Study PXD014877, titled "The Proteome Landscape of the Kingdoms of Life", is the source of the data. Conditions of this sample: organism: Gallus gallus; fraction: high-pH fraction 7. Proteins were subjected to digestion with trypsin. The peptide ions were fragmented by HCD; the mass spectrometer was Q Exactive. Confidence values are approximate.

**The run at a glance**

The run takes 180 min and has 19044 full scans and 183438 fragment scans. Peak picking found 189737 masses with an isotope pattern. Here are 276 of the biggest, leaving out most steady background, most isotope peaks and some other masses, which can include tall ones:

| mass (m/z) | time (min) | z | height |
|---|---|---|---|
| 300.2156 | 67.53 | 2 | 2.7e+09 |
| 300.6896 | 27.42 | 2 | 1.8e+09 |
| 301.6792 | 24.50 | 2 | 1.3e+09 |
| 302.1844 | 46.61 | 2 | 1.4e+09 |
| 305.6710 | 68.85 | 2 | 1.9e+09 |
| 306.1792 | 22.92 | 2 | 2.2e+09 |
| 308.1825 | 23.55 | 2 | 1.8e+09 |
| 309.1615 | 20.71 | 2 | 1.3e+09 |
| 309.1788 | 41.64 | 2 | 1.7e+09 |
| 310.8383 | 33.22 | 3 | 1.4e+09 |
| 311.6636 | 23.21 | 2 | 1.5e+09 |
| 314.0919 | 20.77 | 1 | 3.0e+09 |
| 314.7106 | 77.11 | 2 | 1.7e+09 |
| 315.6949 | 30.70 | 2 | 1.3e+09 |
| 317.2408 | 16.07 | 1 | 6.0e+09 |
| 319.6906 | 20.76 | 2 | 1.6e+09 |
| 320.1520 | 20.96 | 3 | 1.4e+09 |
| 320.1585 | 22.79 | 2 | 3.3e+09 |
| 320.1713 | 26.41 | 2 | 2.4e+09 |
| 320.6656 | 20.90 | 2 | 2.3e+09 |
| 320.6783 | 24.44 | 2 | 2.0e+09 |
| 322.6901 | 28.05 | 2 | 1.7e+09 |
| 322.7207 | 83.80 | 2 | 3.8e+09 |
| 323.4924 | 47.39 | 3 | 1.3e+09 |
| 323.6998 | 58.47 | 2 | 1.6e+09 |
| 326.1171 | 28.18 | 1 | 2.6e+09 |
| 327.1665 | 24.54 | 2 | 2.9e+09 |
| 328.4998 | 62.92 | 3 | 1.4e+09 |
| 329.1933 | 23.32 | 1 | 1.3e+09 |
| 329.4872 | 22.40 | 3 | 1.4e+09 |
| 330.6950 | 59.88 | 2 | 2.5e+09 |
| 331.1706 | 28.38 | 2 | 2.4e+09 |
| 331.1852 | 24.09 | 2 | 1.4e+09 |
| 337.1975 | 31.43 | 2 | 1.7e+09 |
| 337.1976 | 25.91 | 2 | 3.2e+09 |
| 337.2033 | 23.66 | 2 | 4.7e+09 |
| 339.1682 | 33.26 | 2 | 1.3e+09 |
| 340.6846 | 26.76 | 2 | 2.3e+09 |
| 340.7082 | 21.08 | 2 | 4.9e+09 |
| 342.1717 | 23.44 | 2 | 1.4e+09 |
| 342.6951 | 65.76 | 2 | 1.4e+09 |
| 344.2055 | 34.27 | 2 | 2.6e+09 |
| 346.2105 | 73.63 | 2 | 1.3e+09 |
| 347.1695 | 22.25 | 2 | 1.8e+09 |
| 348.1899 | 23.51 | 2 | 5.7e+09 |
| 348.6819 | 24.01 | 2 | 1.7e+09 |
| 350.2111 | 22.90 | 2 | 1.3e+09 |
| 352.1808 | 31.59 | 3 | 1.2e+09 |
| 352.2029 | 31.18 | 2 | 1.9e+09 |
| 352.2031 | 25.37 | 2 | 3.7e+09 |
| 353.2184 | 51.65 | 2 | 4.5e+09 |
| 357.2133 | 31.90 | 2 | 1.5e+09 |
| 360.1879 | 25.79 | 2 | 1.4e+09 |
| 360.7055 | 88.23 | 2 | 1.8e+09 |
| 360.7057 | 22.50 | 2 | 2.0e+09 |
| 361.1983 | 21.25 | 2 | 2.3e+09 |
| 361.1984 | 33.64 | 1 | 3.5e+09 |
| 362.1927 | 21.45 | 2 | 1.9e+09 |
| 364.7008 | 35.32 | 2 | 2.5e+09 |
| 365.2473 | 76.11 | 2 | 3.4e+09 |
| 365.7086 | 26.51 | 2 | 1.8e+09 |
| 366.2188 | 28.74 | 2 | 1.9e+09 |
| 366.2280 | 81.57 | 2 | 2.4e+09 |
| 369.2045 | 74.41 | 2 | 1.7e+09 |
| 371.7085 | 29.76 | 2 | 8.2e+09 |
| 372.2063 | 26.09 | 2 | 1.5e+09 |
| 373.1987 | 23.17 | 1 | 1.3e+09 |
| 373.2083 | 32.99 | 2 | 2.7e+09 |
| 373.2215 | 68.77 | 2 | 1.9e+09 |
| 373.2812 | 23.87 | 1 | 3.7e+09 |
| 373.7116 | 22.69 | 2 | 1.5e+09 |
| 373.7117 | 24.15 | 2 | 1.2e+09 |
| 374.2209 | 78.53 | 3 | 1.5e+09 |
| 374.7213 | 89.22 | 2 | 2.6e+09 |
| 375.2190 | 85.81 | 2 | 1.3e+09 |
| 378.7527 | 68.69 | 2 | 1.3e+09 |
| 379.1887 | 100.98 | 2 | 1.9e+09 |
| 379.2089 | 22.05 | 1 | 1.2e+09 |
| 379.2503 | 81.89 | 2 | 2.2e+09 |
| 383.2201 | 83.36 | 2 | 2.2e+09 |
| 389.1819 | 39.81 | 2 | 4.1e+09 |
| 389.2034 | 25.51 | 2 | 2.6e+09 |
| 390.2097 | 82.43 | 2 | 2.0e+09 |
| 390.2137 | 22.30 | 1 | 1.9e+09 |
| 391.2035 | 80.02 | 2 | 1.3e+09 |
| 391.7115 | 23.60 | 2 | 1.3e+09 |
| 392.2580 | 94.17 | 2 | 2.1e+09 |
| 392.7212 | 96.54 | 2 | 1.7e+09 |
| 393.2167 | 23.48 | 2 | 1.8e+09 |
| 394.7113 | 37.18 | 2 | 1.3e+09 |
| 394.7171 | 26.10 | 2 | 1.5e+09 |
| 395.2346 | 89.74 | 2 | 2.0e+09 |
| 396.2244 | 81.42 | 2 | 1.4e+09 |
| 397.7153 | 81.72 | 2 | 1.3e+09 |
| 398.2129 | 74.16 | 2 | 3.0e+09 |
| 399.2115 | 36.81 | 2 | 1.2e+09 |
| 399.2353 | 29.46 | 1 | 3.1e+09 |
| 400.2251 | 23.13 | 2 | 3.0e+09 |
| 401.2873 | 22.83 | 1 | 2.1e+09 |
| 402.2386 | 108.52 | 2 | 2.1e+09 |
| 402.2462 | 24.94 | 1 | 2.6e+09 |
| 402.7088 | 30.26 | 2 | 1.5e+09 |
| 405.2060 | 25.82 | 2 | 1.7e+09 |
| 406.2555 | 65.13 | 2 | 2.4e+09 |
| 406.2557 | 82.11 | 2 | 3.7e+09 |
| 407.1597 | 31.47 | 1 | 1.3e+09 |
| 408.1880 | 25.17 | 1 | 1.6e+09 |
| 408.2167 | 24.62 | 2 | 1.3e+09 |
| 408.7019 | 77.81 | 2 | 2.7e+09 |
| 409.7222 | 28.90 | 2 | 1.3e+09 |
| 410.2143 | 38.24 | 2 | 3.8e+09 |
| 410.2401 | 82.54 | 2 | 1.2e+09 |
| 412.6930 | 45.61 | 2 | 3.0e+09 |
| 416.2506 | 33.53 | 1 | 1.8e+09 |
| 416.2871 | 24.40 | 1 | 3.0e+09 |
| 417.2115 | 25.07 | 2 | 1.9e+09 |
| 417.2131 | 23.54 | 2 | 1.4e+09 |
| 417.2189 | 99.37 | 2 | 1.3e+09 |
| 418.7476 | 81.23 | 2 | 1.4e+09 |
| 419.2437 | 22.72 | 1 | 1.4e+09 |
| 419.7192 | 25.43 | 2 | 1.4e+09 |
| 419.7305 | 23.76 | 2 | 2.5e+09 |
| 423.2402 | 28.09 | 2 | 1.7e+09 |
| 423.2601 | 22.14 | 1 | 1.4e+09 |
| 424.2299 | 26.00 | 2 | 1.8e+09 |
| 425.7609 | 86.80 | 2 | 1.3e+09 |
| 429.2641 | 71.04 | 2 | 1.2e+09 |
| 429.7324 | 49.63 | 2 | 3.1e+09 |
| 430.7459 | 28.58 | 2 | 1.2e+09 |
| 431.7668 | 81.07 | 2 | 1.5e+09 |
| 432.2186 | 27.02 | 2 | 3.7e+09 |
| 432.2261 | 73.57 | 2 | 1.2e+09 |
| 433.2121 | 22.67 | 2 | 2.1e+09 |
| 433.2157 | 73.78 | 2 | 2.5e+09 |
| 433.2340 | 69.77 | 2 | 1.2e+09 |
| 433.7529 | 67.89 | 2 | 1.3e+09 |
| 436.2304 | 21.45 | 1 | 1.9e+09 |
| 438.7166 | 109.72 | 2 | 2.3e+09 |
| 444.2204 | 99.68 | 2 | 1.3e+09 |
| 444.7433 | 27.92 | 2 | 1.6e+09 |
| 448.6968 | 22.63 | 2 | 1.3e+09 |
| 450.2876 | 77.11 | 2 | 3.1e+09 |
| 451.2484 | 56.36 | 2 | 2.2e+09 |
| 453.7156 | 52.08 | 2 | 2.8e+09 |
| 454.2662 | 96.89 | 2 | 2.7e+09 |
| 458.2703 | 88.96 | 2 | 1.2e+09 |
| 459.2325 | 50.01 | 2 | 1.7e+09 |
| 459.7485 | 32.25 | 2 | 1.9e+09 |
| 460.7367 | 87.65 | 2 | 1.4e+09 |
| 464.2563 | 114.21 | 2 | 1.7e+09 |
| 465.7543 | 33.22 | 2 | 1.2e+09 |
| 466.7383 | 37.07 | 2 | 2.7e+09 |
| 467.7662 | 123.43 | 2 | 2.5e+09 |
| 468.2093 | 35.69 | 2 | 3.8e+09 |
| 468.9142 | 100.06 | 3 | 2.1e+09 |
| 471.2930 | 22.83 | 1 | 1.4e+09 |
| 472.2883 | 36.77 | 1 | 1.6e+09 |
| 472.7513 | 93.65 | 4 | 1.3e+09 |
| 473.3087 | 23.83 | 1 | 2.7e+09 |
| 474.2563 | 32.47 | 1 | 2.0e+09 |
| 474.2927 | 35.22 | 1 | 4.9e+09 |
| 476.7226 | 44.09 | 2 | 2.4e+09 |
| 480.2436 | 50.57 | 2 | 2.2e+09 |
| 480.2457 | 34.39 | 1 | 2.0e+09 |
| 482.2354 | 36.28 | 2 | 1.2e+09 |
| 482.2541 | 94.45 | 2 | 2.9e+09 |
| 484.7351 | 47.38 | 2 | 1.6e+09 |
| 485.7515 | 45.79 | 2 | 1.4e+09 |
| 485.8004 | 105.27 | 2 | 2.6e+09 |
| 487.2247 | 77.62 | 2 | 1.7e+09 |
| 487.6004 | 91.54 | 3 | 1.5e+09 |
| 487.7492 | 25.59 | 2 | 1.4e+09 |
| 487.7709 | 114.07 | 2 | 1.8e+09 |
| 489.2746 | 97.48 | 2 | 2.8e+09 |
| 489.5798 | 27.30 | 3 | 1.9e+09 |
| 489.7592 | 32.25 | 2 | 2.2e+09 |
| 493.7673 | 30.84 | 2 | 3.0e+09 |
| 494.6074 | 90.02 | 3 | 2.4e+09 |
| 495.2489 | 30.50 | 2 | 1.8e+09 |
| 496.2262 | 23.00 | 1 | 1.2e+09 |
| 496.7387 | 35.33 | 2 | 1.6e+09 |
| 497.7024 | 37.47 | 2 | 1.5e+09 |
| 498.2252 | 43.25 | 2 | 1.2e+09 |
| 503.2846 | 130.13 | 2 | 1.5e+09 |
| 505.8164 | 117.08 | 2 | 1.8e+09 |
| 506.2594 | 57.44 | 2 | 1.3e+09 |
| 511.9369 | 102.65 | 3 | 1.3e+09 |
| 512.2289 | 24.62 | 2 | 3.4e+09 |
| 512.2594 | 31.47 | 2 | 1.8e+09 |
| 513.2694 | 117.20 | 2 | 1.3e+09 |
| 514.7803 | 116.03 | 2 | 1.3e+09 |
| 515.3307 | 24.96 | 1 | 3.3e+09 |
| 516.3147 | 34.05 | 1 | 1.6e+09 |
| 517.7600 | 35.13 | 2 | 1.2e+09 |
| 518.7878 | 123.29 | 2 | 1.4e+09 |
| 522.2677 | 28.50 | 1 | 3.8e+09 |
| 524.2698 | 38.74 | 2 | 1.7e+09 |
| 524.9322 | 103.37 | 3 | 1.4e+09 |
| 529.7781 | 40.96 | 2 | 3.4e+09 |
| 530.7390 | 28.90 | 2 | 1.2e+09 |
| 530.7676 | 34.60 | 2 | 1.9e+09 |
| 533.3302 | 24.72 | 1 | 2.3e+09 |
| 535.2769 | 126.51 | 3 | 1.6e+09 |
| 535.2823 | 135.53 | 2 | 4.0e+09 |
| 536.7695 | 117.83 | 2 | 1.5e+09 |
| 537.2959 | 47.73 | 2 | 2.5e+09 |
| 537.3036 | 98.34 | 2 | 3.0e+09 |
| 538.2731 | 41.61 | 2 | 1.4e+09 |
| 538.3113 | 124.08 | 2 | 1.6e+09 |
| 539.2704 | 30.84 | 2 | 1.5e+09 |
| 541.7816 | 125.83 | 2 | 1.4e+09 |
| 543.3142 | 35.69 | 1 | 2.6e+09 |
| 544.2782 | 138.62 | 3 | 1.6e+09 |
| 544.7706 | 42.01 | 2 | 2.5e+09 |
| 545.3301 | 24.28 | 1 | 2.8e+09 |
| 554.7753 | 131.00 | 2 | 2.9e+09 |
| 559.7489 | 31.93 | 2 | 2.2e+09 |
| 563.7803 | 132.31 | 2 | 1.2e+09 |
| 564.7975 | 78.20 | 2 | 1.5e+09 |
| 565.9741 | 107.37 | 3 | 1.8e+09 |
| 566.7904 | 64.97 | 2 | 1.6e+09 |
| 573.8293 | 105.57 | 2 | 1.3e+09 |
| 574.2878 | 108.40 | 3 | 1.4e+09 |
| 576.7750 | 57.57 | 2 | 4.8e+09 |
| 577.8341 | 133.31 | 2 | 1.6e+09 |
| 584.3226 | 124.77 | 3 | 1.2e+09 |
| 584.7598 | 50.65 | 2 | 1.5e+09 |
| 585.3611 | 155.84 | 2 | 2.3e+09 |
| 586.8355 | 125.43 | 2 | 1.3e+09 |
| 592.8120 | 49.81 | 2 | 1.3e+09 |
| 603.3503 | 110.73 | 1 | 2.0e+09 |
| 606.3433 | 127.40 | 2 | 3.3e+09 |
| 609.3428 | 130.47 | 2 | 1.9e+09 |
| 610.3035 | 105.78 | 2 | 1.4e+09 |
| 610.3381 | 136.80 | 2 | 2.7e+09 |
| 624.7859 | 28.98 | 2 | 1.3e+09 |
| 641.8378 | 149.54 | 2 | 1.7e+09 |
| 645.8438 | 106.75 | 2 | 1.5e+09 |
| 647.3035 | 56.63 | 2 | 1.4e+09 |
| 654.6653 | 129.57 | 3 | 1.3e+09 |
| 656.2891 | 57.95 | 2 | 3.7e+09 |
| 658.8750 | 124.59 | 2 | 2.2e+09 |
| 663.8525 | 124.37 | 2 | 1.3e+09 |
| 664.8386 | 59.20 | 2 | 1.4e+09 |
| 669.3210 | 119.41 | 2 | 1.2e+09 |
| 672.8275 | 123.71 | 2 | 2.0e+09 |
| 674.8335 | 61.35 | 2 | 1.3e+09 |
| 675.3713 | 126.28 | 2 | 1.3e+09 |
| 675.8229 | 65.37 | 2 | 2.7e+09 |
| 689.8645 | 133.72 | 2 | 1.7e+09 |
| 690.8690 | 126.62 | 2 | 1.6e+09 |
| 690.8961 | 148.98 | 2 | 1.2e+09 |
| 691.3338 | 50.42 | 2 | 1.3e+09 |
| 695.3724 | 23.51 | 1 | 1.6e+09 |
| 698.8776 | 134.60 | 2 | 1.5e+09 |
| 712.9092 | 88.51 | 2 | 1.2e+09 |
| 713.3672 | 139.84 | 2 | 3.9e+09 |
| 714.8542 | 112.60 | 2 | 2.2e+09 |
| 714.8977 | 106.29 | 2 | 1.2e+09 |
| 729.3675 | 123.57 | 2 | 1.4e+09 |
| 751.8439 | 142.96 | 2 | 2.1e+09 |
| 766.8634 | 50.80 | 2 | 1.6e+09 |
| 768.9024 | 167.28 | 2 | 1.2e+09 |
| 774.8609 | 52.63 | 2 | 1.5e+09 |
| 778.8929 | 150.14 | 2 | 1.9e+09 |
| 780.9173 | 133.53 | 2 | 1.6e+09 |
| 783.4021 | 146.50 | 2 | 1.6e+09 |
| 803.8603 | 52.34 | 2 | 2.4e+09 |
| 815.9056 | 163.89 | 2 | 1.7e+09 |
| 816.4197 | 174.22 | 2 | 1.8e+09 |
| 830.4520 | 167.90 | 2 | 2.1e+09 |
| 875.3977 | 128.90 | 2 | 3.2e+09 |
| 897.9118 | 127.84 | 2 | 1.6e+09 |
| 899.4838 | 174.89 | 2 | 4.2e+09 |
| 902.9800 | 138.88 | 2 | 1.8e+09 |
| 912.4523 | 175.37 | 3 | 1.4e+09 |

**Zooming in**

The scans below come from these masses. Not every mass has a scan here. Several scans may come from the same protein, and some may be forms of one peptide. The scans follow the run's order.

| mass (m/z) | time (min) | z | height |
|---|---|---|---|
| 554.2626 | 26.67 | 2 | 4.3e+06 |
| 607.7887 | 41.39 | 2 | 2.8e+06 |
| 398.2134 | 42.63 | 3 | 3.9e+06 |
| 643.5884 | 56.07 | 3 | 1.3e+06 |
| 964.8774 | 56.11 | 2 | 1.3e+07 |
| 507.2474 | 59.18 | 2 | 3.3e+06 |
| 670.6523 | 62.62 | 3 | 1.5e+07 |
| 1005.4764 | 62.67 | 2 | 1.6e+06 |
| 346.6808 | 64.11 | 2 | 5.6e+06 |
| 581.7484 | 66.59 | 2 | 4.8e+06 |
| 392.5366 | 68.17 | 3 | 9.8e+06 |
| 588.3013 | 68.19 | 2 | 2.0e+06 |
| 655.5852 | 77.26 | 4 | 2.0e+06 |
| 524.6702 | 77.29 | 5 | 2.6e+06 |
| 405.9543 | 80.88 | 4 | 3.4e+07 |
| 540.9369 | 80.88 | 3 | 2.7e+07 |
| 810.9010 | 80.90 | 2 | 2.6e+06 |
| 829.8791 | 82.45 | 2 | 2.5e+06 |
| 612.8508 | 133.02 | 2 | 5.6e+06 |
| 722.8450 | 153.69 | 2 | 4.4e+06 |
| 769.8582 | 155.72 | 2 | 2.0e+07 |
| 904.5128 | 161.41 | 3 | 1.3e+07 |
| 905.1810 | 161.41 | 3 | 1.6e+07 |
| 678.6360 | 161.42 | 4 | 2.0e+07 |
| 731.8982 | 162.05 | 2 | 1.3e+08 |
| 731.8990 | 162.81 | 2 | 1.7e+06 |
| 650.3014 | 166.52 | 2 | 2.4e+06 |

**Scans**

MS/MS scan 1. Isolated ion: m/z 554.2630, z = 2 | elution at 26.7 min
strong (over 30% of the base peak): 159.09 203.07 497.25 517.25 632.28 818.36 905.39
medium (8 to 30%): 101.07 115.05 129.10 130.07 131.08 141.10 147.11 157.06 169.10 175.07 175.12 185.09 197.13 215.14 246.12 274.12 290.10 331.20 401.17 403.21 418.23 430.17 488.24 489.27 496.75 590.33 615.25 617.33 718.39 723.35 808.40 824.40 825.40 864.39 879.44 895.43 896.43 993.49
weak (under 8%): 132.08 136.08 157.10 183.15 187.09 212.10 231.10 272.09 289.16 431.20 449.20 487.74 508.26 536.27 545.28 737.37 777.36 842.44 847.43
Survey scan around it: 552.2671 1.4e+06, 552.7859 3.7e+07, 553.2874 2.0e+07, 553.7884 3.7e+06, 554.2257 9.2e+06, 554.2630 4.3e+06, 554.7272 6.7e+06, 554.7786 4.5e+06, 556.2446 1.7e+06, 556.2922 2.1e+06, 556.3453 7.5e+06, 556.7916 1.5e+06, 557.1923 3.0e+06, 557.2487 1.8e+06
Assignments: 101.07 (imm Q); 129.10 (y1-H2O); 147.11 (y1); 215.14 (a2); 331.20 (y3); 418.23 (y4); 489.27 (y5); 617.33 (y6); 777.36 (y7); 864.39 (y8)
Assignment: ELSC(+57.02)QASPSK via the M+1 peak (90%)

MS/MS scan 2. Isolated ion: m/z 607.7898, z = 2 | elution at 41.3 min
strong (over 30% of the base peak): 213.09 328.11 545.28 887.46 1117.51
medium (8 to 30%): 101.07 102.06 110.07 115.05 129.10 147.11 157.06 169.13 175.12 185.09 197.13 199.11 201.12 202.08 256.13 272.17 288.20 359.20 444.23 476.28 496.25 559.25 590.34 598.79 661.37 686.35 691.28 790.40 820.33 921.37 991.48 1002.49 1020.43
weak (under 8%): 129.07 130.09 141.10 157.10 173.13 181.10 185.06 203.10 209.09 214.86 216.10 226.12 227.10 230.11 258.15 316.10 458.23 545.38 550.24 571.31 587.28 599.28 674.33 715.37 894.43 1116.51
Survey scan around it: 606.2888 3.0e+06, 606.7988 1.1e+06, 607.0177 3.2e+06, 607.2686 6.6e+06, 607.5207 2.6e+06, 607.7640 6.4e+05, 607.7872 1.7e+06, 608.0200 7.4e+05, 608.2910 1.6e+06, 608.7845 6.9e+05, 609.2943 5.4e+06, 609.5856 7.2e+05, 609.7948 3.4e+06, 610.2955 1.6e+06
Assignments: 102.06 (imm E); 175.12 (y1); 185.09 (a2); 199.11 (int PE-CO); 202.08 (int NS); 209.09 (int PE-H2O); 213.09 (b2); 227.10 (int PE); 288.20 (y2); 328.11 (b3); 444.23 (y8²⁺); 476.28 (y4); 598.79 (precursor-H2O²⁺); 661.37 (y6); 790.40 (y7); 887.46 (y8); 1002.49 (y9); 1117.51 (y10)
Assignment: PDDPEANSTIR (90%)

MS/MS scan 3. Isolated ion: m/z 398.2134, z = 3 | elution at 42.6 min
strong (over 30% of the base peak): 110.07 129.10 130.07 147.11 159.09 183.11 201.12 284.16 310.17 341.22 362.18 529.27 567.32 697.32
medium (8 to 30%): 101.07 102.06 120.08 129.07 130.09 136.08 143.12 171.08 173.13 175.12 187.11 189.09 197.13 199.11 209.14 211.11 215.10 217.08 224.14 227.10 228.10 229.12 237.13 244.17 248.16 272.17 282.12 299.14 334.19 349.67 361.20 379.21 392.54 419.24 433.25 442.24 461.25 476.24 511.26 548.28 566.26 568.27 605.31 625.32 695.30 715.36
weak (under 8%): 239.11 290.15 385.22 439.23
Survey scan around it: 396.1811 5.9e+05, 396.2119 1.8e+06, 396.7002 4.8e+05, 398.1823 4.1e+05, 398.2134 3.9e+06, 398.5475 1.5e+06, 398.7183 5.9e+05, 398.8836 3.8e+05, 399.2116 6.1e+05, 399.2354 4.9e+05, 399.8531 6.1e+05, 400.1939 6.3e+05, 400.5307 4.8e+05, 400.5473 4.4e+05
Assignments: 101.07 (a1); 110.07 (imm H); 129.10 (y1-H2O); 130.09 (y1-NH3); 147.11 (y1); 159.09 (imm W); 224.14 (b2-H2O); 248.16 (y2); 282.12 (int SGH); 349.67 (y6-NH3²⁺); 361.20 (b3-H2O); 362.18 (b3-NH3); 379.21 (b3); 385.22 (y3); 392.54 (precursor-NH3³⁺); 442.24 (y4); 461.25 (b4-NH3); 476.24 (y8²⁺); 511.26 (y5-H2O); 529.27 (y5); 715.36 (y6)
Assignment: QIHVWSGHTK (99%)

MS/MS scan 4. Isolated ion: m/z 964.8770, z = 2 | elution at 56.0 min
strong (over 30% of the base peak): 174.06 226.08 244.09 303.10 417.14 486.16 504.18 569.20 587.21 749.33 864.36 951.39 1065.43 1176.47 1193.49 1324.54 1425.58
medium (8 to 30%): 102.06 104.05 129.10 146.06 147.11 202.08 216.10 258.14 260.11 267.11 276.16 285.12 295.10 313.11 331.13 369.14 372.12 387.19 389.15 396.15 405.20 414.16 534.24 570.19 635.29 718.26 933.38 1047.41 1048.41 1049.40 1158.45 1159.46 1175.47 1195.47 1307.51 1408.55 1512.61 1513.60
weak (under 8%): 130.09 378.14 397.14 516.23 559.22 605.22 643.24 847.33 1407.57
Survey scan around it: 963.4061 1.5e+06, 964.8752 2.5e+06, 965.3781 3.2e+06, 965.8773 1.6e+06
Assignments: 102.06 (imm E); 104.05 (imm M); 129.10 (y1-H2O); 130.09 (y1-NH3); 146.06 (a1); 147.11 (y1); 174.06 (b1); 202.08 (int NS); 216.10 (int NT); 226.08 (int EN-H2O); 244.09 (int EN); 258.14 (y2-H2O); 260.11 (int MQ); 276.16 (y2); 303.10 (b2); 313.11 (int ENS-H2O); 331.13 (int ENS); 387.19 (y3-H2O); 389.15 (a3); 405.20 (y3); 417.14 (b3); 486.16 (b4-H2O); 504.18 (b4); 516.23 (y4-H2O); 534.24 (y4); 587.21 (b5-H2O); 605.22 (b5); 635.29 (y5); 718.26 (b6-H2O); 749.33 (y6); 847.33 (y7-NH3); 864.36 (y7); 933.38 (y8-H2O); 951.39 (y8); 1047.41 (y9-H2O); 1048.41 (y9-NH3); 1065.43 (y9); 1175.47 (y10-H2O); 1176.47 (y10-NH3); 1193.49 (y10); 1307.51 (y11-NH3); 1324.54 (y11); 1407.57 (y12-H2O); 1408.55 (y12-NH3); 1425.58 (y12); 1512.61 (y13)
Assignment: (+42.01)-MENSTMQNSDNTEEEK (99%)

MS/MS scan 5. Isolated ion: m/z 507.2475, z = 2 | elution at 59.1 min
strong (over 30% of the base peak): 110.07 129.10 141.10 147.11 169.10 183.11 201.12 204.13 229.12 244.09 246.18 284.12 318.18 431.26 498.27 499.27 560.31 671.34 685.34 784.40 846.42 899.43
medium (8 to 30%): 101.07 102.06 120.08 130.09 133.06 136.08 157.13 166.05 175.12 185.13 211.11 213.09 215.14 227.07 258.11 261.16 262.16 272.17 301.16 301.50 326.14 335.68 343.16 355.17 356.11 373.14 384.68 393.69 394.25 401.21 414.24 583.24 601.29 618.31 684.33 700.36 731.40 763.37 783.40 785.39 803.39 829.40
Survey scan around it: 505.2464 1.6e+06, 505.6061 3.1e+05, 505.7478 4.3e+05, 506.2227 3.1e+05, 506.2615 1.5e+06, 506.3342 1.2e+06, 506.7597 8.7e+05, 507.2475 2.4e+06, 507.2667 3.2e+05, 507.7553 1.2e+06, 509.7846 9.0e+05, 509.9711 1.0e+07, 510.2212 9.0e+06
Assignments: 101.07 (imm Q); 102.06 (imm E); 129.10 (y1-H2O); 130.09 (y1-NH3); 147.11 (y1); 183.11 (a2); 204.13 (y2); 211.11 (b2); 318.18 (y3); 326.14 (b3); 335.68 (y6-H2O²⁺); 343.16 (int VDQ); 373.14 (int DQE); 393.69 (y7-NH3²⁺); 414.24 (y4-NH3); 431.26 (y4); 560.31 (y5); 583.24 (b5); 671.34 (y6-NH3); 803.39 (y7)
Assignment: (-17.03)-QVDQELNGK (99%)
Likely co-fragmented peptide: IDVGEPEPR (2+, m/z 506.26): 175.12 (y1); 229.12 (b2); 272.17 (y2); 401.21 (y3); 498.27 (y4); 684.33 (y6); 783.40 (y7)

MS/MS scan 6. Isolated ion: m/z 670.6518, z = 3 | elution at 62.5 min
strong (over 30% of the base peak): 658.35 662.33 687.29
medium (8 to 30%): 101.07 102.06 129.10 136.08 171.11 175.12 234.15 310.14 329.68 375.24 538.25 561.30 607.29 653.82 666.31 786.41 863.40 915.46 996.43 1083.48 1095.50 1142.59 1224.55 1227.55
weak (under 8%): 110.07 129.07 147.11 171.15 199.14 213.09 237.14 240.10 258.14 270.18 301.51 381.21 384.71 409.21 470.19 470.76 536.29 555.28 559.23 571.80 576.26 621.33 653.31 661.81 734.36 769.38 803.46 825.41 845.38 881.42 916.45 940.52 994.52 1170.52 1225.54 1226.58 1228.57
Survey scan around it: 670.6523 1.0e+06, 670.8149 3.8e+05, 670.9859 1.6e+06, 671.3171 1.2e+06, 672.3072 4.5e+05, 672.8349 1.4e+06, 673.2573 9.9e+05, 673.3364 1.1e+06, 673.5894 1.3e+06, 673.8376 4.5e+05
Assignments: 101.07 (imm Q); 102.06 (imm E); 175.12 (y1); 213.09 (int PD); 310.14 (int PPD); 329.68 (y6²⁺); 375.24 (y3); 384.71 (y7-H2O²⁺); 538.25 (int PPDVE); 559.23 (b5); 561.30 (y5); 653.82 (y12-NH3²⁺); 658.35 (y6); 662.33 (y12²⁺); 666.31 (int PPDVEQ); 687.29 (b6); 769.38 (y7-NH3); 786.41 (y7); 863.40 (b8-H2O); 915.46 (y8); 996.43 (b9); 1095.50 (b10); 1224.55 (b11)
Assignment: KDDAEQPPDVEQPGETVR (99%)

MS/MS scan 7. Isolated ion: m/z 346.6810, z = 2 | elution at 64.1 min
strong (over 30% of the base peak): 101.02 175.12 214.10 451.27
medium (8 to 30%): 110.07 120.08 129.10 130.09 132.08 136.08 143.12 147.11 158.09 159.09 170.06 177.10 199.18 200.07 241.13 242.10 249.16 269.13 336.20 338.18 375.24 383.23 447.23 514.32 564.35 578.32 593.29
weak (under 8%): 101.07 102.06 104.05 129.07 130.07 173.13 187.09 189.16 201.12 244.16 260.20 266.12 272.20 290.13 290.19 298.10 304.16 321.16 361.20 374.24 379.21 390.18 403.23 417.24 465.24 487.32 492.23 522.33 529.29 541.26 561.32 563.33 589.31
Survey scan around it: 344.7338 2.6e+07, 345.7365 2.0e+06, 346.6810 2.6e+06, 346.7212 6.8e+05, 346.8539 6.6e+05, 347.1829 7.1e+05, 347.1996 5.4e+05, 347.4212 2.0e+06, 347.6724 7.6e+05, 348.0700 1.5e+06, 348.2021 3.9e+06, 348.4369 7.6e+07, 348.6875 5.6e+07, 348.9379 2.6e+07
Assignments: none
Assignment: no reliable match

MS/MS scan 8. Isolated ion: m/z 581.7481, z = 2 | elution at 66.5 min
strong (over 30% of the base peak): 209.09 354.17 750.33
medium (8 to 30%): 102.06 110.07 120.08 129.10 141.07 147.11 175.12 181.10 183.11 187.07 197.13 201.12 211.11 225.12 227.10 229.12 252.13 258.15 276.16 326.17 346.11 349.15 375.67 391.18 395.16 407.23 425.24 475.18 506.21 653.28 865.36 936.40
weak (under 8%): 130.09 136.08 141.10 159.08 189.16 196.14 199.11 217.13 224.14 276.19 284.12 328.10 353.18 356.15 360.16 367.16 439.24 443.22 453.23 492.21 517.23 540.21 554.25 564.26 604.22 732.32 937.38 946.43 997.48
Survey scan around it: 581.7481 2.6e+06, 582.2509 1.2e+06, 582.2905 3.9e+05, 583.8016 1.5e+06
Assignments: 102.06 (a1); 120.08 (imm F); 129.10 (y1-H2O); 130.09 (y1-NH3); 147.11 (y1); 159.08 (int AD-CO); 187.07 (int AD); 199.11 (a2); 209.09 (b2-H2O); 227.10 (b2); 258.15 (y2-H2O); 276.16 (y2); 284.12 (int PAD); 360.16 (int DPF); 375.67 (y6²⁺); 391.18 (y3); 395.16 (b4-H2O); 475.18 (int DPFD); 492.21 (b5-H2O); 506.21 (y4); 517.23 (y9²⁺); 604.22 (int PFDDE); 653.28 (y5); 732.32 (y6-H2O); 750.33 (y6); 865.36 (y7); 936.40 (y8)
Assignment: EPADPFDDEK (99%)

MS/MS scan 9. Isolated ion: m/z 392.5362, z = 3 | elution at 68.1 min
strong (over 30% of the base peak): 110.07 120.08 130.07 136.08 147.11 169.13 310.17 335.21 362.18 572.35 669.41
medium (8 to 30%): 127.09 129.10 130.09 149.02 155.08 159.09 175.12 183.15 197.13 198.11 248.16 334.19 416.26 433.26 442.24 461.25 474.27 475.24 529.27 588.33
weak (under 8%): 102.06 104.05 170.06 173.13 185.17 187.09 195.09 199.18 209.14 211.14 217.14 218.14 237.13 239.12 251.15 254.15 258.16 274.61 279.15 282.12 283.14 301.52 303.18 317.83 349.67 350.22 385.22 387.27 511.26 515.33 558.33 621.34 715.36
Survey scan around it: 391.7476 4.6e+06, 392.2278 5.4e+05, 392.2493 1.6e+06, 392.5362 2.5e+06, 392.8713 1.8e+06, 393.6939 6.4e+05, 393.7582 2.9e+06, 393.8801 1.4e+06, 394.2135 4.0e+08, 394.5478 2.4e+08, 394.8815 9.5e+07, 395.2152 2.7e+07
Compared with scan 3, the neutral mass is about 17.03 Da lighter. Shared peaks include that scan's y1, y2, y3, y4, y5 and y6. Moved by the same mass: scan 3's b3 to 362.18.
Assignments: 110.07 (imm H); 129.10 (y1-H2O); 130.09 (y1-NH3); 147.11 (y1); 159.09 (imm W); 197.13 (a2); 248.16 (y2); 282.12 (int SGH); 317.83 (y8³⁺); 334.19 (a3); 349.67 (y6-NH3²⁺); 350.22 (int IHV); 362.18 (b3); 385.22 (y3); 433.26 (a4); 442.24 (y4); 461.25 (b4); 511.26 (y5-H2O); 529.27 (y5); 715.36 (y6)
Assignment: (-17.03)-QIHVWSGHTK (99%)

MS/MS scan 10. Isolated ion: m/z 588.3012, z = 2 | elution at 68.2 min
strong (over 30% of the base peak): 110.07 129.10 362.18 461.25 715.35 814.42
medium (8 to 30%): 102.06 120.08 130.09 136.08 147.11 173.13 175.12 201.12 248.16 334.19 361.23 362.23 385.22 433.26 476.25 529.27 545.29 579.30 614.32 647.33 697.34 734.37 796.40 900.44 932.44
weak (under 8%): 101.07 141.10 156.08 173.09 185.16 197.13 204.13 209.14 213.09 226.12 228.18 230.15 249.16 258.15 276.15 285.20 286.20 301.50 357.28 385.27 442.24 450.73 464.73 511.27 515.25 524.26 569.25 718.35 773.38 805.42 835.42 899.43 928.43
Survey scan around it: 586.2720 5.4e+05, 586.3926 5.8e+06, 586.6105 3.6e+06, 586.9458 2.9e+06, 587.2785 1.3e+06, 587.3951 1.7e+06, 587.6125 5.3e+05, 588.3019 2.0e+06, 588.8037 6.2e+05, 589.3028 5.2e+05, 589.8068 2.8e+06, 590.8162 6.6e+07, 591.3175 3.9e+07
The same neutral mass as scan 9, at another charge and at about the same time. Shared peaks include that scan's b3, b4, y1, y2, y3, y4, y5 and y6.
Assignments: 101.07 (imm Q); 110.07 (imm H); 129.10 (y1-H2O); 130.09 (y1-NH3); 147.11 (y1); 197.13 (a2); 230.15 (y2-H2O); 248.16 (y2); 334.19 (a3); 362.18 (b3); 385.22 (y3); 433.26 (a4); 442.24 (y4); 461.25 (b4); 464.73 (b8²⁺); 476.25 (y8²⁺); 511.27 (y5-H2O); 515.25 (b9²⁺); 529.27 (y5); 579.30 (precursor-H2O²⁺); 647.33 (b5); 697.34 (y6-H2O); 715.35 (y6); 773.38 (b7-H2O); 796.40 (y7-H2O); 814.42 (y7)
Assignment: (-17.03)-QIHVWSGHTK (99%)

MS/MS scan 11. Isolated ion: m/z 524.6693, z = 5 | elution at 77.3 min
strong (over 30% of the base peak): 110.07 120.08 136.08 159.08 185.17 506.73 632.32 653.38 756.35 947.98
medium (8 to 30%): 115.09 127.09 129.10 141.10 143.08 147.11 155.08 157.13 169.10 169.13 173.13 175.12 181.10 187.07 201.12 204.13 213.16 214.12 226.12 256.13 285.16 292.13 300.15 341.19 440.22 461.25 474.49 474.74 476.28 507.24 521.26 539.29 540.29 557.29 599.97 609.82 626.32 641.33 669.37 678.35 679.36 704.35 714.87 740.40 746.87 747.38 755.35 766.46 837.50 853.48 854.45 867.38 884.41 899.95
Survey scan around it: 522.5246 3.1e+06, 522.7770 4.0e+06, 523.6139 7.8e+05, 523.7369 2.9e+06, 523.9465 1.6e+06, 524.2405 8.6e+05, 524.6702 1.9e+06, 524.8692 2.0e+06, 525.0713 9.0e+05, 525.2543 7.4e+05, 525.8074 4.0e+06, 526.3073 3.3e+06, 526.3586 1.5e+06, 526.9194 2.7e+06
Assignments: 110.07 (imm H); 120.08 (imm F); 129.10 (y1-H2O); 147.11 (y1); 159.08 (a2); 187.07 (b2); 204.13 (y2); 226.12 (int GPA); 256.13 (int TGP); 300.15 (b3); 341.19 (y3); 521.26 (precursor-NH3⁵⁺); 539.29 (b6-H2O); 557.29 (b6); 599.97 (y17³⁺); 609.82 (y12²⁺); 632.32 (y18³⁺); 669.37 (y6); 678.35 (y13²⁺); 740.40 (y7); 746.87 (y14²⁺); 747.38 (y14²⁺ 13C); 854.45 (y8); 947.98 (y18²⁺)
Assignment: DAIVTGPAPGTFHHGLGHNASQLHGK (99%)

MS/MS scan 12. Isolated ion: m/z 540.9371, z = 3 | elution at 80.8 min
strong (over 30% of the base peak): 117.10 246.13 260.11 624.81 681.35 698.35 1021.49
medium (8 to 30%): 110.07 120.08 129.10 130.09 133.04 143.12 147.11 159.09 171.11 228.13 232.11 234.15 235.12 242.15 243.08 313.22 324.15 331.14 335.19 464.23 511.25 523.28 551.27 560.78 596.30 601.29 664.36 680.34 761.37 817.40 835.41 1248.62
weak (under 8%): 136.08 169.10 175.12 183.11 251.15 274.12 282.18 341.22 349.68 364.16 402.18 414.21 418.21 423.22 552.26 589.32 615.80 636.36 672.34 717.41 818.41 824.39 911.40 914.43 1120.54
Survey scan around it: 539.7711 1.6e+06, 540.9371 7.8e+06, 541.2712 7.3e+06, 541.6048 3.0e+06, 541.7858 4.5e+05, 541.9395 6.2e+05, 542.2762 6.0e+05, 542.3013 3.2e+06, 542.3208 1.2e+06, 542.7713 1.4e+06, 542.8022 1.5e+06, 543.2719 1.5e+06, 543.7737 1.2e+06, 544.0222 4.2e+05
Assignments: 110.07 (imm H); 129.10 (y1-H2O); 130.09 (y1-NH3); 133.04 (imm C(cam)); 143.12 (int IG-CO); 147.11 (y1); 171.11 (int IG); 228.13 (int GAV); 232.11 (a2); 234.15 (y2); 235.12 (int HP); 242.15 (int IGA); 246.13 (int C(+57.02)I-CO); 260.11 (b2); 274.12 (int C(+57.02)I); 324.15 (int WH); 331.14 (int C(+57.02)IG); 335.19 (y3); 341.22 (int IGAV); 349.68 (y6²⁺); 364.16 (int PHE); 402.18 (int C(+57.02)IGA); 414.21 (int GAVW); 418.21 (y7²⁺); 423.22 (int VWH); 464.23 (y4); 511.25 (y8²⁺); 552.26 (y9-NH3²⁺); 560.78 (y9²⁺); 596.30 (y10²⁺); 601.29 (y5); 615.80 (y11-H2O²⁺); 624.81 (y11²⁺); 672.34 (y12-H2O²⁺); 680.34 (y6-H2O); 681.35 (y12²⁺); 698.35 (y6); 761.37 (y13²⁺); 817.40 (y7-H2O); 835.41 (y7); 1021.49 (y8); 1248.62 (y11)
Assignment: VC(+57.02)IGAVWHPHETSK (99%)

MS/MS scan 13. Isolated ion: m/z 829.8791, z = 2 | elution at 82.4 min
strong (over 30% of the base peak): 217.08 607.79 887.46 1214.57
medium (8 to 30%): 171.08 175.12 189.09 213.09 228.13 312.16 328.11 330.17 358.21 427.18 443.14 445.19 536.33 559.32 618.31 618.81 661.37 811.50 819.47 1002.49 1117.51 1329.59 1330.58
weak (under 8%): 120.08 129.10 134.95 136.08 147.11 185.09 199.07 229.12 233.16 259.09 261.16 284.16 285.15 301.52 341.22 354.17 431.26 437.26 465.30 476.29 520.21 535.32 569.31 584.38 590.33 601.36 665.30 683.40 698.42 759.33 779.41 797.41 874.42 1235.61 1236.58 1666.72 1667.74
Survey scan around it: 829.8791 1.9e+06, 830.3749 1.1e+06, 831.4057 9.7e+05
Relative to scan 2, this peptide measures about 444.18 Da heavier. The peaks in common include that scan's y1, y4, y6, y8, y9 and y10.
Assignments: 175.12 (y1); 185.09 (int DP-CO); 189.09 (a2); 199.07 (b2-H2O); 213.09 (int DP); 217.08 (b2); 229.12 (int LD); 312.16 (b3-H2O); 328.11 (int DPD); 330.17 (b3); 427.18 (b4-H2O); 443.14 (int DPDD); 445.19 (b4); 476.29 (y4); 590.33 (y5); 607.79 (y11²⁺); 661.37 (y6); 665.30 (y12²⁺); 887.46 (y8); 1002.49 (y9); 1117.51 (y10); 1214.57 (y11); 1329.59 (y12)
Assignment: DTLDPDDPEANSTIR (99%)

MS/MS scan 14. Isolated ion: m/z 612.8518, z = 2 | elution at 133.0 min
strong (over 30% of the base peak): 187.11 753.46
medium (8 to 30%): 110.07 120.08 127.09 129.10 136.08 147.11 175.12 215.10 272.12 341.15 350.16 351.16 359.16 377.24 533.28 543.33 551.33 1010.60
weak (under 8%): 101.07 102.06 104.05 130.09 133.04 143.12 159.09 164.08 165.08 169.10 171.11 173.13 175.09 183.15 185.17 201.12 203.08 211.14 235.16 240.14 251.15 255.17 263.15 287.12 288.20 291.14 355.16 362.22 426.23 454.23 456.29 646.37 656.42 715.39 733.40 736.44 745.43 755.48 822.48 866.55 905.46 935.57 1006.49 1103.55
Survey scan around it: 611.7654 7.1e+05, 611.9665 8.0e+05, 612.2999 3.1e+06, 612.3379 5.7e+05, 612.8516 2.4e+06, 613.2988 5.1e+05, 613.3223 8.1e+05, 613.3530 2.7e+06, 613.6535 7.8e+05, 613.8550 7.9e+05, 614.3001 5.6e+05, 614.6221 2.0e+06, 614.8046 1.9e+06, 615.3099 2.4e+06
Assignments: 169.10 (int PA); 173.13 (int SL-CO); 175.12 (y1); 183.15 (int LP-CO); 187.11 (a2); 201.12 (int SL); 211.14 (int LP); 215.10 (b2); 272.12 (b3); 288.20 (y2); 341.15 (b4-H2O); 359.16 (b4); 377.24 (y7²⁺); 454.23 (b5-H2O); 456.29 (y4); 543.33 (y5); 656.42 (y6); 736.44 (y7-NH3); 753.46 (y7); 866.55 (y8); 935.57 (y9-H2O); 1010.60 (y10)
Assignment: DVGSLPLSPALR (99%)

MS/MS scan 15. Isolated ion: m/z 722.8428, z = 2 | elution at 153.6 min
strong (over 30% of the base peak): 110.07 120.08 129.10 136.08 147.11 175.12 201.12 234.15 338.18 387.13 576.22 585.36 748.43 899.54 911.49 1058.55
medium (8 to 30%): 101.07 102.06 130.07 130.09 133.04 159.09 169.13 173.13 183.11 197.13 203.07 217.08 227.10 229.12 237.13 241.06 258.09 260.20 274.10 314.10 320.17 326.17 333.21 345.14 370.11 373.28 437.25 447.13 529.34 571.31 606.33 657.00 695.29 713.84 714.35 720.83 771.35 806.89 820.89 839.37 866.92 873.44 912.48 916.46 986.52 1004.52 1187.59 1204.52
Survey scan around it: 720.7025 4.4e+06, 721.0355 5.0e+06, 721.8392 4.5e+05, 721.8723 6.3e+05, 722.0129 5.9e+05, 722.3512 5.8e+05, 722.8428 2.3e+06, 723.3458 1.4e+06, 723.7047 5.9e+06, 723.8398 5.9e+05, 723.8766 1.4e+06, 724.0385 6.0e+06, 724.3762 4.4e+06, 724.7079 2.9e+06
Assignments: 102.06 (imm E); 120.08 (imm F); 129.10 (y1-H2O); 130.09 (y1-NH3); 133.04 (a1); 136.08 (imm Y); 147.11 (y1); 258.09 (b2); 260.20 (y2); 326.17 (int PDL); 373.28 (y3); 387.13 (b3); 585.36 (y5); 713.84 (precursor-H2O²⁺); 748.43 (y6); 911.49 (y7); 1058.55 (y8); 1187.59 (y9)
Assignment: C(+57.02)PEFYYPDLLK (99%)
Likely co-fragmented peptide: SLHVLDTFDGHFDGVPVVSK (3+, m/z 723.70): 201.12 (b2); 234.15 (y2); 333.21 (y3); 338.18 (b3); 437.25 (b4); 529.34 (y5)

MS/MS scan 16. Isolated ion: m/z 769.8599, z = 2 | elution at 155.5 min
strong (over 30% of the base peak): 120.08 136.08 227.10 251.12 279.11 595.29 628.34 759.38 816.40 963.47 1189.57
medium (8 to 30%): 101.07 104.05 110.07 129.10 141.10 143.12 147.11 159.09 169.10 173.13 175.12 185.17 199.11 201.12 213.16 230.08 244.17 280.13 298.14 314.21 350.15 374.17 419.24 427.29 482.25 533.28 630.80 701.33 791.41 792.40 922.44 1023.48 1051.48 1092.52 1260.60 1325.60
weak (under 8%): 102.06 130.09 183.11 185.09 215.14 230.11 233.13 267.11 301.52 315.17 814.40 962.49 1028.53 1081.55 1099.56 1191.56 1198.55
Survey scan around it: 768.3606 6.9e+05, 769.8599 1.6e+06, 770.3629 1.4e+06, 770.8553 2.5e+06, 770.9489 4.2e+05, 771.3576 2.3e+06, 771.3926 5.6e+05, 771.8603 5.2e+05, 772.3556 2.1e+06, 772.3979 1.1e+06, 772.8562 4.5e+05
Assignments: 102.06 (imm E); 104.05 (imm M); 120.08 (imm F); 141.10 (int AP-CO); 169.10 (int AP); 175.12 (y1); 199.11 (int PE-CO); 227.10 (int PE); 251.12 (a2); 298.14 (int APE); 350.15 (b3); 374.17 (int PEF); 419.24 (y3); 533.28 (y4); 595.29 (y10²⁺); 630.80 (y11²⁺); 759.38 (y6); 816.40 (y7); 963.47 (y8); 1092.52 (y9); 1189.57 (y10); 1260.60 (y11)
Assignment: MFAPEFGPENPFR (99%)

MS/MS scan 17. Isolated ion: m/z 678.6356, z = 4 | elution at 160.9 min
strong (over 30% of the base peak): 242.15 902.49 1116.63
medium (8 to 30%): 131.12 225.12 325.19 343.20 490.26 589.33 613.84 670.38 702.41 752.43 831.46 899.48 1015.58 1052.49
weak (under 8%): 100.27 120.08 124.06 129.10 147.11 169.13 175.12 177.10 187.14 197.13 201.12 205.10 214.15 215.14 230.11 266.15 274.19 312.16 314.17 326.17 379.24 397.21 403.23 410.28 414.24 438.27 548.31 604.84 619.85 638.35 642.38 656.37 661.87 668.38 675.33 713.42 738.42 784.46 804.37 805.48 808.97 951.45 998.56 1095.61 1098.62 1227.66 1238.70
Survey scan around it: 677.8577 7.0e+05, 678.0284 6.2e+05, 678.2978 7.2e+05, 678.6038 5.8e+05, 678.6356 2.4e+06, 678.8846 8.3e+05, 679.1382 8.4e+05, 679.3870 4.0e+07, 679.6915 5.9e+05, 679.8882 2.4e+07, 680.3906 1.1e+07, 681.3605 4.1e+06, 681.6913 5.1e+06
Assignments: 129.10 (y1-H2O); 147.11 (y1); 325.19 (b6²⁺); 548.31 (y11²⁺); 619.85 (b12²⁺); 642.38 (y6); 668.38 (b13²⁺); 713.42 (y7); 752.43 (b15²⁺); 784.46 (y8); 808.97 (b16²⁺); 899.48 (y9); 998.56 (y10); 1095.61 (y11); 1238.70 (b12)
Assignment: DAVLHLRPPPAAPPALPVDAAPEVAVK (90%)

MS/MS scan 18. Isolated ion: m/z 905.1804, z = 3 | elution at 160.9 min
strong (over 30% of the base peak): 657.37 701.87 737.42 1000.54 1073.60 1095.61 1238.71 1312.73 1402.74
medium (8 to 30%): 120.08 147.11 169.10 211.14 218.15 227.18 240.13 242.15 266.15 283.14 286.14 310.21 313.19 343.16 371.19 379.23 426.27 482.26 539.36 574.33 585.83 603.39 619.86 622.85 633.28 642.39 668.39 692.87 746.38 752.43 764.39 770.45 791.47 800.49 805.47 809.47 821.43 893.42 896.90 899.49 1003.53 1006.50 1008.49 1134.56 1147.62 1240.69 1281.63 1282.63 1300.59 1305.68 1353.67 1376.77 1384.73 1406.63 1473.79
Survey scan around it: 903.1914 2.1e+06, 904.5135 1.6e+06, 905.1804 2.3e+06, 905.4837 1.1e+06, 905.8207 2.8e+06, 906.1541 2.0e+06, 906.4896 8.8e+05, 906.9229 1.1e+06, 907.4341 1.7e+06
Assignments: 147.11 (y1); 240.13 (int PAA); 266.15 (int PPA); 286.14 (b3); 310.21 (int LPV); 313.19 (y6-NH3²⁺); 379.23 (int PPAL); 619.86 (b12²⁺); 642.39 (y6); 668.39 (b13²⁺); 737.42 (y15²⁺); 752.43 (b15²⁺); 805.47 (b7); 809.47 (y24³⁺); 899.49 (y9); 1095.61 (y11); 1238.71 (b12); 1376.77 (y14)
Assignment: DAVLHLRPPPAAPPALPVDAAPEVAVK via the M+2 peak (90%)

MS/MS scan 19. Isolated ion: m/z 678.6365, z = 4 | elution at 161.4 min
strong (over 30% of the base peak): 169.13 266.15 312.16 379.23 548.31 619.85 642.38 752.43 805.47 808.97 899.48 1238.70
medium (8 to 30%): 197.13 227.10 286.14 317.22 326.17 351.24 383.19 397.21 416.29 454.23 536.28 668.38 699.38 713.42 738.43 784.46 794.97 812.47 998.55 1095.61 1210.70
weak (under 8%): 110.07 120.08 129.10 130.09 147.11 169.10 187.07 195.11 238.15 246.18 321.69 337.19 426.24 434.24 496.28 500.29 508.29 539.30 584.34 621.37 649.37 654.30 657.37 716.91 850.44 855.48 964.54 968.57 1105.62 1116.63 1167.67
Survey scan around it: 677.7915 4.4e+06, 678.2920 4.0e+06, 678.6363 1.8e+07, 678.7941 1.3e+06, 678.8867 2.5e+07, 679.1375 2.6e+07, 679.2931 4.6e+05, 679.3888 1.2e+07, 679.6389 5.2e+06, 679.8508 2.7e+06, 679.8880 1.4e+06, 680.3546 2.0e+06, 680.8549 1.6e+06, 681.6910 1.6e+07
The same precursor as scan 17. The peaks in common include scan 17's y1, y6, y7, y8, y9, y10, y11 and y11²⁺.
Assignments: 110.07 (imm H); 129.10 (y1-H2O); 130.09 (y1-NH3); 147.11 (y1); 169.10 (int PA); 169.13 (int PV-CO); 187.07 (b2); 195.11 (int PP); 197.13 (int PV); 227.10 (int PE); 246.18 (y2); 266.15 (int PPA); 286.14 (b3); 312.16 (int PVD); 317.22 (y3); 321.69 (y6²⁺); 326.17 (int PEV); 337.19 (int PPAA); 379.23 (int PPAL); 383.19 (int PVDA); 397.21 (int APEV); 416.29 (y4); 434.24 (int PPPAA); 454.23 (int PVDAA); 496.28 (int PEVAV); 500.29 (b9²⁺); 508.29 (a5); 536.28 (b5); 539.30 (y11-H2O²⁺); 548.31 (y11²⁺); 584.34 (b11²⁺); 619.85 (b12²⁺); 621.37 (a6); 642.38 (y6); 649.37 (b6); 668.38 (b13²⁺); 713.42 (y7); 716.91 (b14²⁺); 752.43 (b15²⁺); 784.46 (y8); 805.47 (b7); 808.97 (b16²⁺); 899.48 (y9); 964.54 (b19²⁺); 998.55 (y10); 1095.61 (y11); 1167.67 (b11); 1210.70 (a12); 1238.70 (b12)
Assignment: DAVLHLRPPPAAPPALPVDAAPEVAVK (99%)

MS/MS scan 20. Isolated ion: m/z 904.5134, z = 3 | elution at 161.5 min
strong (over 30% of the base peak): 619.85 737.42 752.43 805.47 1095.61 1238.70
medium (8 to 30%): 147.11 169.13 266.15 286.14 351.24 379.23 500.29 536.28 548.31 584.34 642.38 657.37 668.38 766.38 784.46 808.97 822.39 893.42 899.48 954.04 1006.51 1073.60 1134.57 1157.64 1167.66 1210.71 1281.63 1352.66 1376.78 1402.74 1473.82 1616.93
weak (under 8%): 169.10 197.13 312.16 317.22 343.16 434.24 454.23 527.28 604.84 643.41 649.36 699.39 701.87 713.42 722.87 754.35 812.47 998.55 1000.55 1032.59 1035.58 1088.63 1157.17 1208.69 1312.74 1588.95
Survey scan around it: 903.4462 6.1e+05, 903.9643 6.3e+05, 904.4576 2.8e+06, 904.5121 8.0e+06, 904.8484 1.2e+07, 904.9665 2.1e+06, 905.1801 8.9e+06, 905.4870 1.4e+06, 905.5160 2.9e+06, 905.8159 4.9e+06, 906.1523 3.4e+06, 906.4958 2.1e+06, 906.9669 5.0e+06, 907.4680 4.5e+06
The same neutral mass as scan 19, at another charge and at about the same time. Recurring here: that scan's y3, y6, y7, y8, y9, y10, y11 and y11²⁺.
Assignments: 147.11 (y1); 169.10 (int PA); 169.13 (int PV-CO); 197.13 (int PV); 266.15 (int PPA); 286.14 (b3); 312.16 (int PVD); 317.22 (y3); 379.23 (int PPAL); 434.24 (int PPPAA); 454.23 (int PVDAA); 500.29 (b9²⁺); 536.28 (b5); 548.31 (y11²⁺); 584.34 (b11²⁺); 604.84 (y12²⁺); 619.85 (b12²⁺); 642.38 (y6); 649.36 (b6); 668.38 (b13²⁺); 713.42 (y7); 737.42 (y15²⁺); 752.43 (b15²⁺); 784.46 (y8); 805.47 (b7); 808.97 (b16²⁺); 899.48 (y9); 954.04 (y20²⁺); 998.55 (y10); 1035.58 (b21²⁺); 1088.63 (y22²⁺); 1095.61 (y11); 1157.17 (y23²⁺); 1167.66 (b11); 1208.69 (y12); 1210.71 (a12); 1238.70 (b12); 1376.78 (y14); 1473.82 (y15); 1616.93 (b16)
Assignment: DAVLHLRPPPAAPPALPVDAAPEVAVK (99%)
Likely co-fragmented peptide: GGLDLAFQLATTDEASAK (2+, m/z 904.46): 343.16 (b4); 527.28 (b6); 822.39 (y8); 893.42 (y9); 1006.51 (y10); 1134.57 (y11); 1281.63 (y12); 1352.66 (y13)

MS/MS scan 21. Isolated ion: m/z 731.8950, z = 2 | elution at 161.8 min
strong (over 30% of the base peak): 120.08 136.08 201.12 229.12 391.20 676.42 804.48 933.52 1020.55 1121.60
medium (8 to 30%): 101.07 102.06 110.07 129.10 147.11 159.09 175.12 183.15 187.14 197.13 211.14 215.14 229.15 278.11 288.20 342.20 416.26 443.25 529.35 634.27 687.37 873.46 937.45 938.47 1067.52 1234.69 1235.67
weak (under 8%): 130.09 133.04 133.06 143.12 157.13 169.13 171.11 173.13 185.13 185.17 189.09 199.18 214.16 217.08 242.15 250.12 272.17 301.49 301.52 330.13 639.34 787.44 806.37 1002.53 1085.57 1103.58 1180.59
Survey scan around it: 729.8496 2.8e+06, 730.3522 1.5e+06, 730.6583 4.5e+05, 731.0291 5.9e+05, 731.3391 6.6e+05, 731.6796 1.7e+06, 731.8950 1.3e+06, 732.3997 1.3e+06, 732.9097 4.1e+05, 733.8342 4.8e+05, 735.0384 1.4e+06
Assignments: 101.07 (imm Q); 102.06 (imm E); 120.08 (imm F); 175.12 (y1); 187.14 (int LT-CO); 189.09 (int TS); 197.13 (int LT-H2O); 201.12 (a2); 214.16 (int IQ-CO); 215.14 (int LT); 217.08 (int SE); 229.12 (b2); 242.15 (int IQ); 288.20 (y2); 342.20 (b3); 416.26 (y3); 443.25 (b4); 529.35 (y4); 676.42 (y5); 804.48 (y6); 933.52 (y7); 1020.55 (y8); 1121.60 (y9); 1234.69 (y10)
Assignment: DLLTSEQFIQLR (90%)

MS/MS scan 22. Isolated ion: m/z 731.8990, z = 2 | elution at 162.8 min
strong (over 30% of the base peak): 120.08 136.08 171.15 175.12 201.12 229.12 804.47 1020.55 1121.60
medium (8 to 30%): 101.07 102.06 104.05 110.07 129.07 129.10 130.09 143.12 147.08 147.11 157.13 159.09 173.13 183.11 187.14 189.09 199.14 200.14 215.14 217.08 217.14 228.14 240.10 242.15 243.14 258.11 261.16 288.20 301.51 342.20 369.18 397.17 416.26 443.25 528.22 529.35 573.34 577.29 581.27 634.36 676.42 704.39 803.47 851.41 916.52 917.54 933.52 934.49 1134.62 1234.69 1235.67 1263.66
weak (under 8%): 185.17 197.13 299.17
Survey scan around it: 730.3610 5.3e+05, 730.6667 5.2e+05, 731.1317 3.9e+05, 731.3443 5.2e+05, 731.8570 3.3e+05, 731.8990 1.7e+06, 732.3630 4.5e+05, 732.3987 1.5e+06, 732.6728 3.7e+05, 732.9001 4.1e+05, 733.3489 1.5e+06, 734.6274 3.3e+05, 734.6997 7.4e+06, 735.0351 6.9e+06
The same precursor as scan 21. Recurring here: that scan's y3, y4, y5, y6, y7, y8, y9 and y10.
Assignments: 101.07 (imm Q); 102.06 (imm E); 120.08 (imm F); 175.12 (y1); 187.14 (int LT-CO); 189.09 (int TS); 197.13 (int LT-H2O); 201.12 (a2); 215.14 (int LT); 217.08 (int SE); 229.12 (b2); 240.10 (int EQ-H2O); 242.15 (int IQ); 258.11 (int EQ); 261.16 (int FI); 288.20 (y2); 342.20 (b3); 416.26 (y3); 443.25 (b4); 529.35 (y4); 676.42 (y5); 804.47 (y6); 933.52 (y7); 1020.55 (y8); 1121.60 (y9); 1234.69 (y10)
Assignment: DLLTSEQFIQLR (99%)

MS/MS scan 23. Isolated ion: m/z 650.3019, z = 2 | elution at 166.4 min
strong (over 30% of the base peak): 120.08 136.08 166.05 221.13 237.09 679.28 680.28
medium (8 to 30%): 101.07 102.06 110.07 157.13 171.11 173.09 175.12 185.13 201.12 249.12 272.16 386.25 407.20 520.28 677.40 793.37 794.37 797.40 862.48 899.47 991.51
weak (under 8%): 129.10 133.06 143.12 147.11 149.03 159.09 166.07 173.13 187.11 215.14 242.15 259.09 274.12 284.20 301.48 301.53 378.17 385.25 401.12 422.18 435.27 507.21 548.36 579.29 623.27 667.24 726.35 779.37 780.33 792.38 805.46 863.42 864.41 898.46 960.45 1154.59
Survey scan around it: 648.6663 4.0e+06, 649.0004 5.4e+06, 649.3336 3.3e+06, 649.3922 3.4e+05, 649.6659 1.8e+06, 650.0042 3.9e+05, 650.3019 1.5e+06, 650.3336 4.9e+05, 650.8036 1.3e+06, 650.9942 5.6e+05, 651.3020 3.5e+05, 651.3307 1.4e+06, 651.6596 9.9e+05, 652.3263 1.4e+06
Assignments: 102.06 (imm E); 120.08 (imm F); 166.05 (y1); 173.09 (y2-CH4SO); 221.13 (a2); 237.09 (y2); 242.15 (int GLA); 249.12 (b2); 284.20 (int ILG); 378.17 (b3); 407.20 (y4); 507.21 (b4); 520.28 (y5); 667.24 (b5); 780.33 (b6)
Assignment: TFEEC(+57.02)ILGLAM(+15.99) (99%)

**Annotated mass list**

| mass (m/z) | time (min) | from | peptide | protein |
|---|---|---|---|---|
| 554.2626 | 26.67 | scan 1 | ELSC(+57.02)QASPSK via the M+1 peak | UBN1 |
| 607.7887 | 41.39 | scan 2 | PDDPEANSTIR | FAM179B |
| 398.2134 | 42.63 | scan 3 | QIHVWSGHTK | Pre-mRNA-processing factor 17 (Q5ZLV3) |
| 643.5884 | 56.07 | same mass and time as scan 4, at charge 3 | (+42.01)-MENSTMQNSDNTEEEK | FAM179B |
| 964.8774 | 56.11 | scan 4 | (+42.01)-MENSTMQNSDNTEEEK | FAM179B |
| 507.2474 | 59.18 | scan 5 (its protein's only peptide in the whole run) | (-17.03)-QVDQELNGK | BNIP2 (rests on one peptide) |
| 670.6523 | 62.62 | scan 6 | KDDAEQPPDVEQPGETVR | UBN1 |
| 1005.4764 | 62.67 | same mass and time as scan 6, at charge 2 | KDDAEQPPDVEQPGETVR | UBN1 |
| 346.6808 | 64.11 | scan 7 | unlabelled | - |
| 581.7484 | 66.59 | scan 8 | EPADPFDDEK | UBN1 |
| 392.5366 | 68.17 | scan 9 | (-17.03)-QIHVWSGHTK | Pre-mRNA-processing factor 17 (Q5ZLV3) |
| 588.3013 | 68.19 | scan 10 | (-17.03)-QIHVWSGHTK | Pre-mRNA-processing factor 17 (Q5ZLV3) |
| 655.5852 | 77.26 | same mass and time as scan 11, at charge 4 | DAIVTGPAPGTFHHGLGHNASQLHGK | UBN1 |
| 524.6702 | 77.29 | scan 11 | DAIVTGPAPGTFHHGLGHNASQLHGK | UBN1 |
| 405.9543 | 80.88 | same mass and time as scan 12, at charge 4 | VC(+57.02)IGAVWHPHETSK | Pre-mRNA-processing factor 17 (Q5ZLV3) |
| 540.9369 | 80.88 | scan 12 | VC(+57.02)IGAVWHPHETSK | Pre-mRNA-processing factor 17 (Q5ZLV3) |
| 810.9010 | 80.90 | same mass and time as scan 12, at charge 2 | VC(+57.02)IGAVWHPHETSK | Pre-mRNA-processing factor 17 (Q5ZLV3) |
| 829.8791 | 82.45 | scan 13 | DTLDPDDPEANSTIR | FAM179B |
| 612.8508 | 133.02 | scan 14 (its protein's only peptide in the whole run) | DVGSLPLSPALR | RAD51C (rests on one peptide) |
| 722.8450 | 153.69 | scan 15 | C(+57.02)PEFYYPDLLK | UBN1 |
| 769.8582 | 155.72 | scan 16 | MFAPEFGPENPFR | Pre-mRNA-processing factor 17 (Q5ZLV3) |
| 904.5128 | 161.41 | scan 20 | DAVLHLRPPPAAPPALPVDAAPEVAVK | Pre-mRNA-processing factor 17 (Q5ZLV3) |
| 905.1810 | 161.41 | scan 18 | DAVLHLRPPPAAPPALPVDAAPEVAVK via the M+2 peak | Pre-mRNA-processing factor 17 (Q5ZLV3) |
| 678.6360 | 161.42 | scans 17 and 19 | DAVLHLRPPPAAPPALPVDAAPEVAVK | Pre-mRNA-processing factor 17 (Q5ZLV3) |
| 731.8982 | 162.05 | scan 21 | DLLTSEQFIQLR | FAM179B |
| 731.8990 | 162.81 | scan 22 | DLLTSEQFIQLR | FAM179B |
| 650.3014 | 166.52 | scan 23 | TFEEC(+57.02)ILGLAM(+15.99) | FAM179B |

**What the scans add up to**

- Scans 1, 6, 8, 11 and 15: 5 peptides of Ubinuclein 1 (UBN1, A0A8V0Z0R0). These scans cover residues 26-43, 56-66, 82-91, 762-771 and 1071-1096 of its 1105 residues.
- Scans 2, 4, 13, 21, 22 and 23: 5 peptides of Pre-mRNA-processing factor 39 (FAM179B, A0A3Q2U6Y4). These scans cover residues 1-16, 187-201, 270-281 and 458-468 of its 680 residues.
- Scans 3, 9, 10, 12, 16, 17, 18, 19 and 20: 4 peptides of Pre-mRNA-processing factor 17 (RCJMB04_4l13, Q5ZLV3). These scans cover residues 38-64, 89-101, 281-290 and 553-566 of its 580 residues.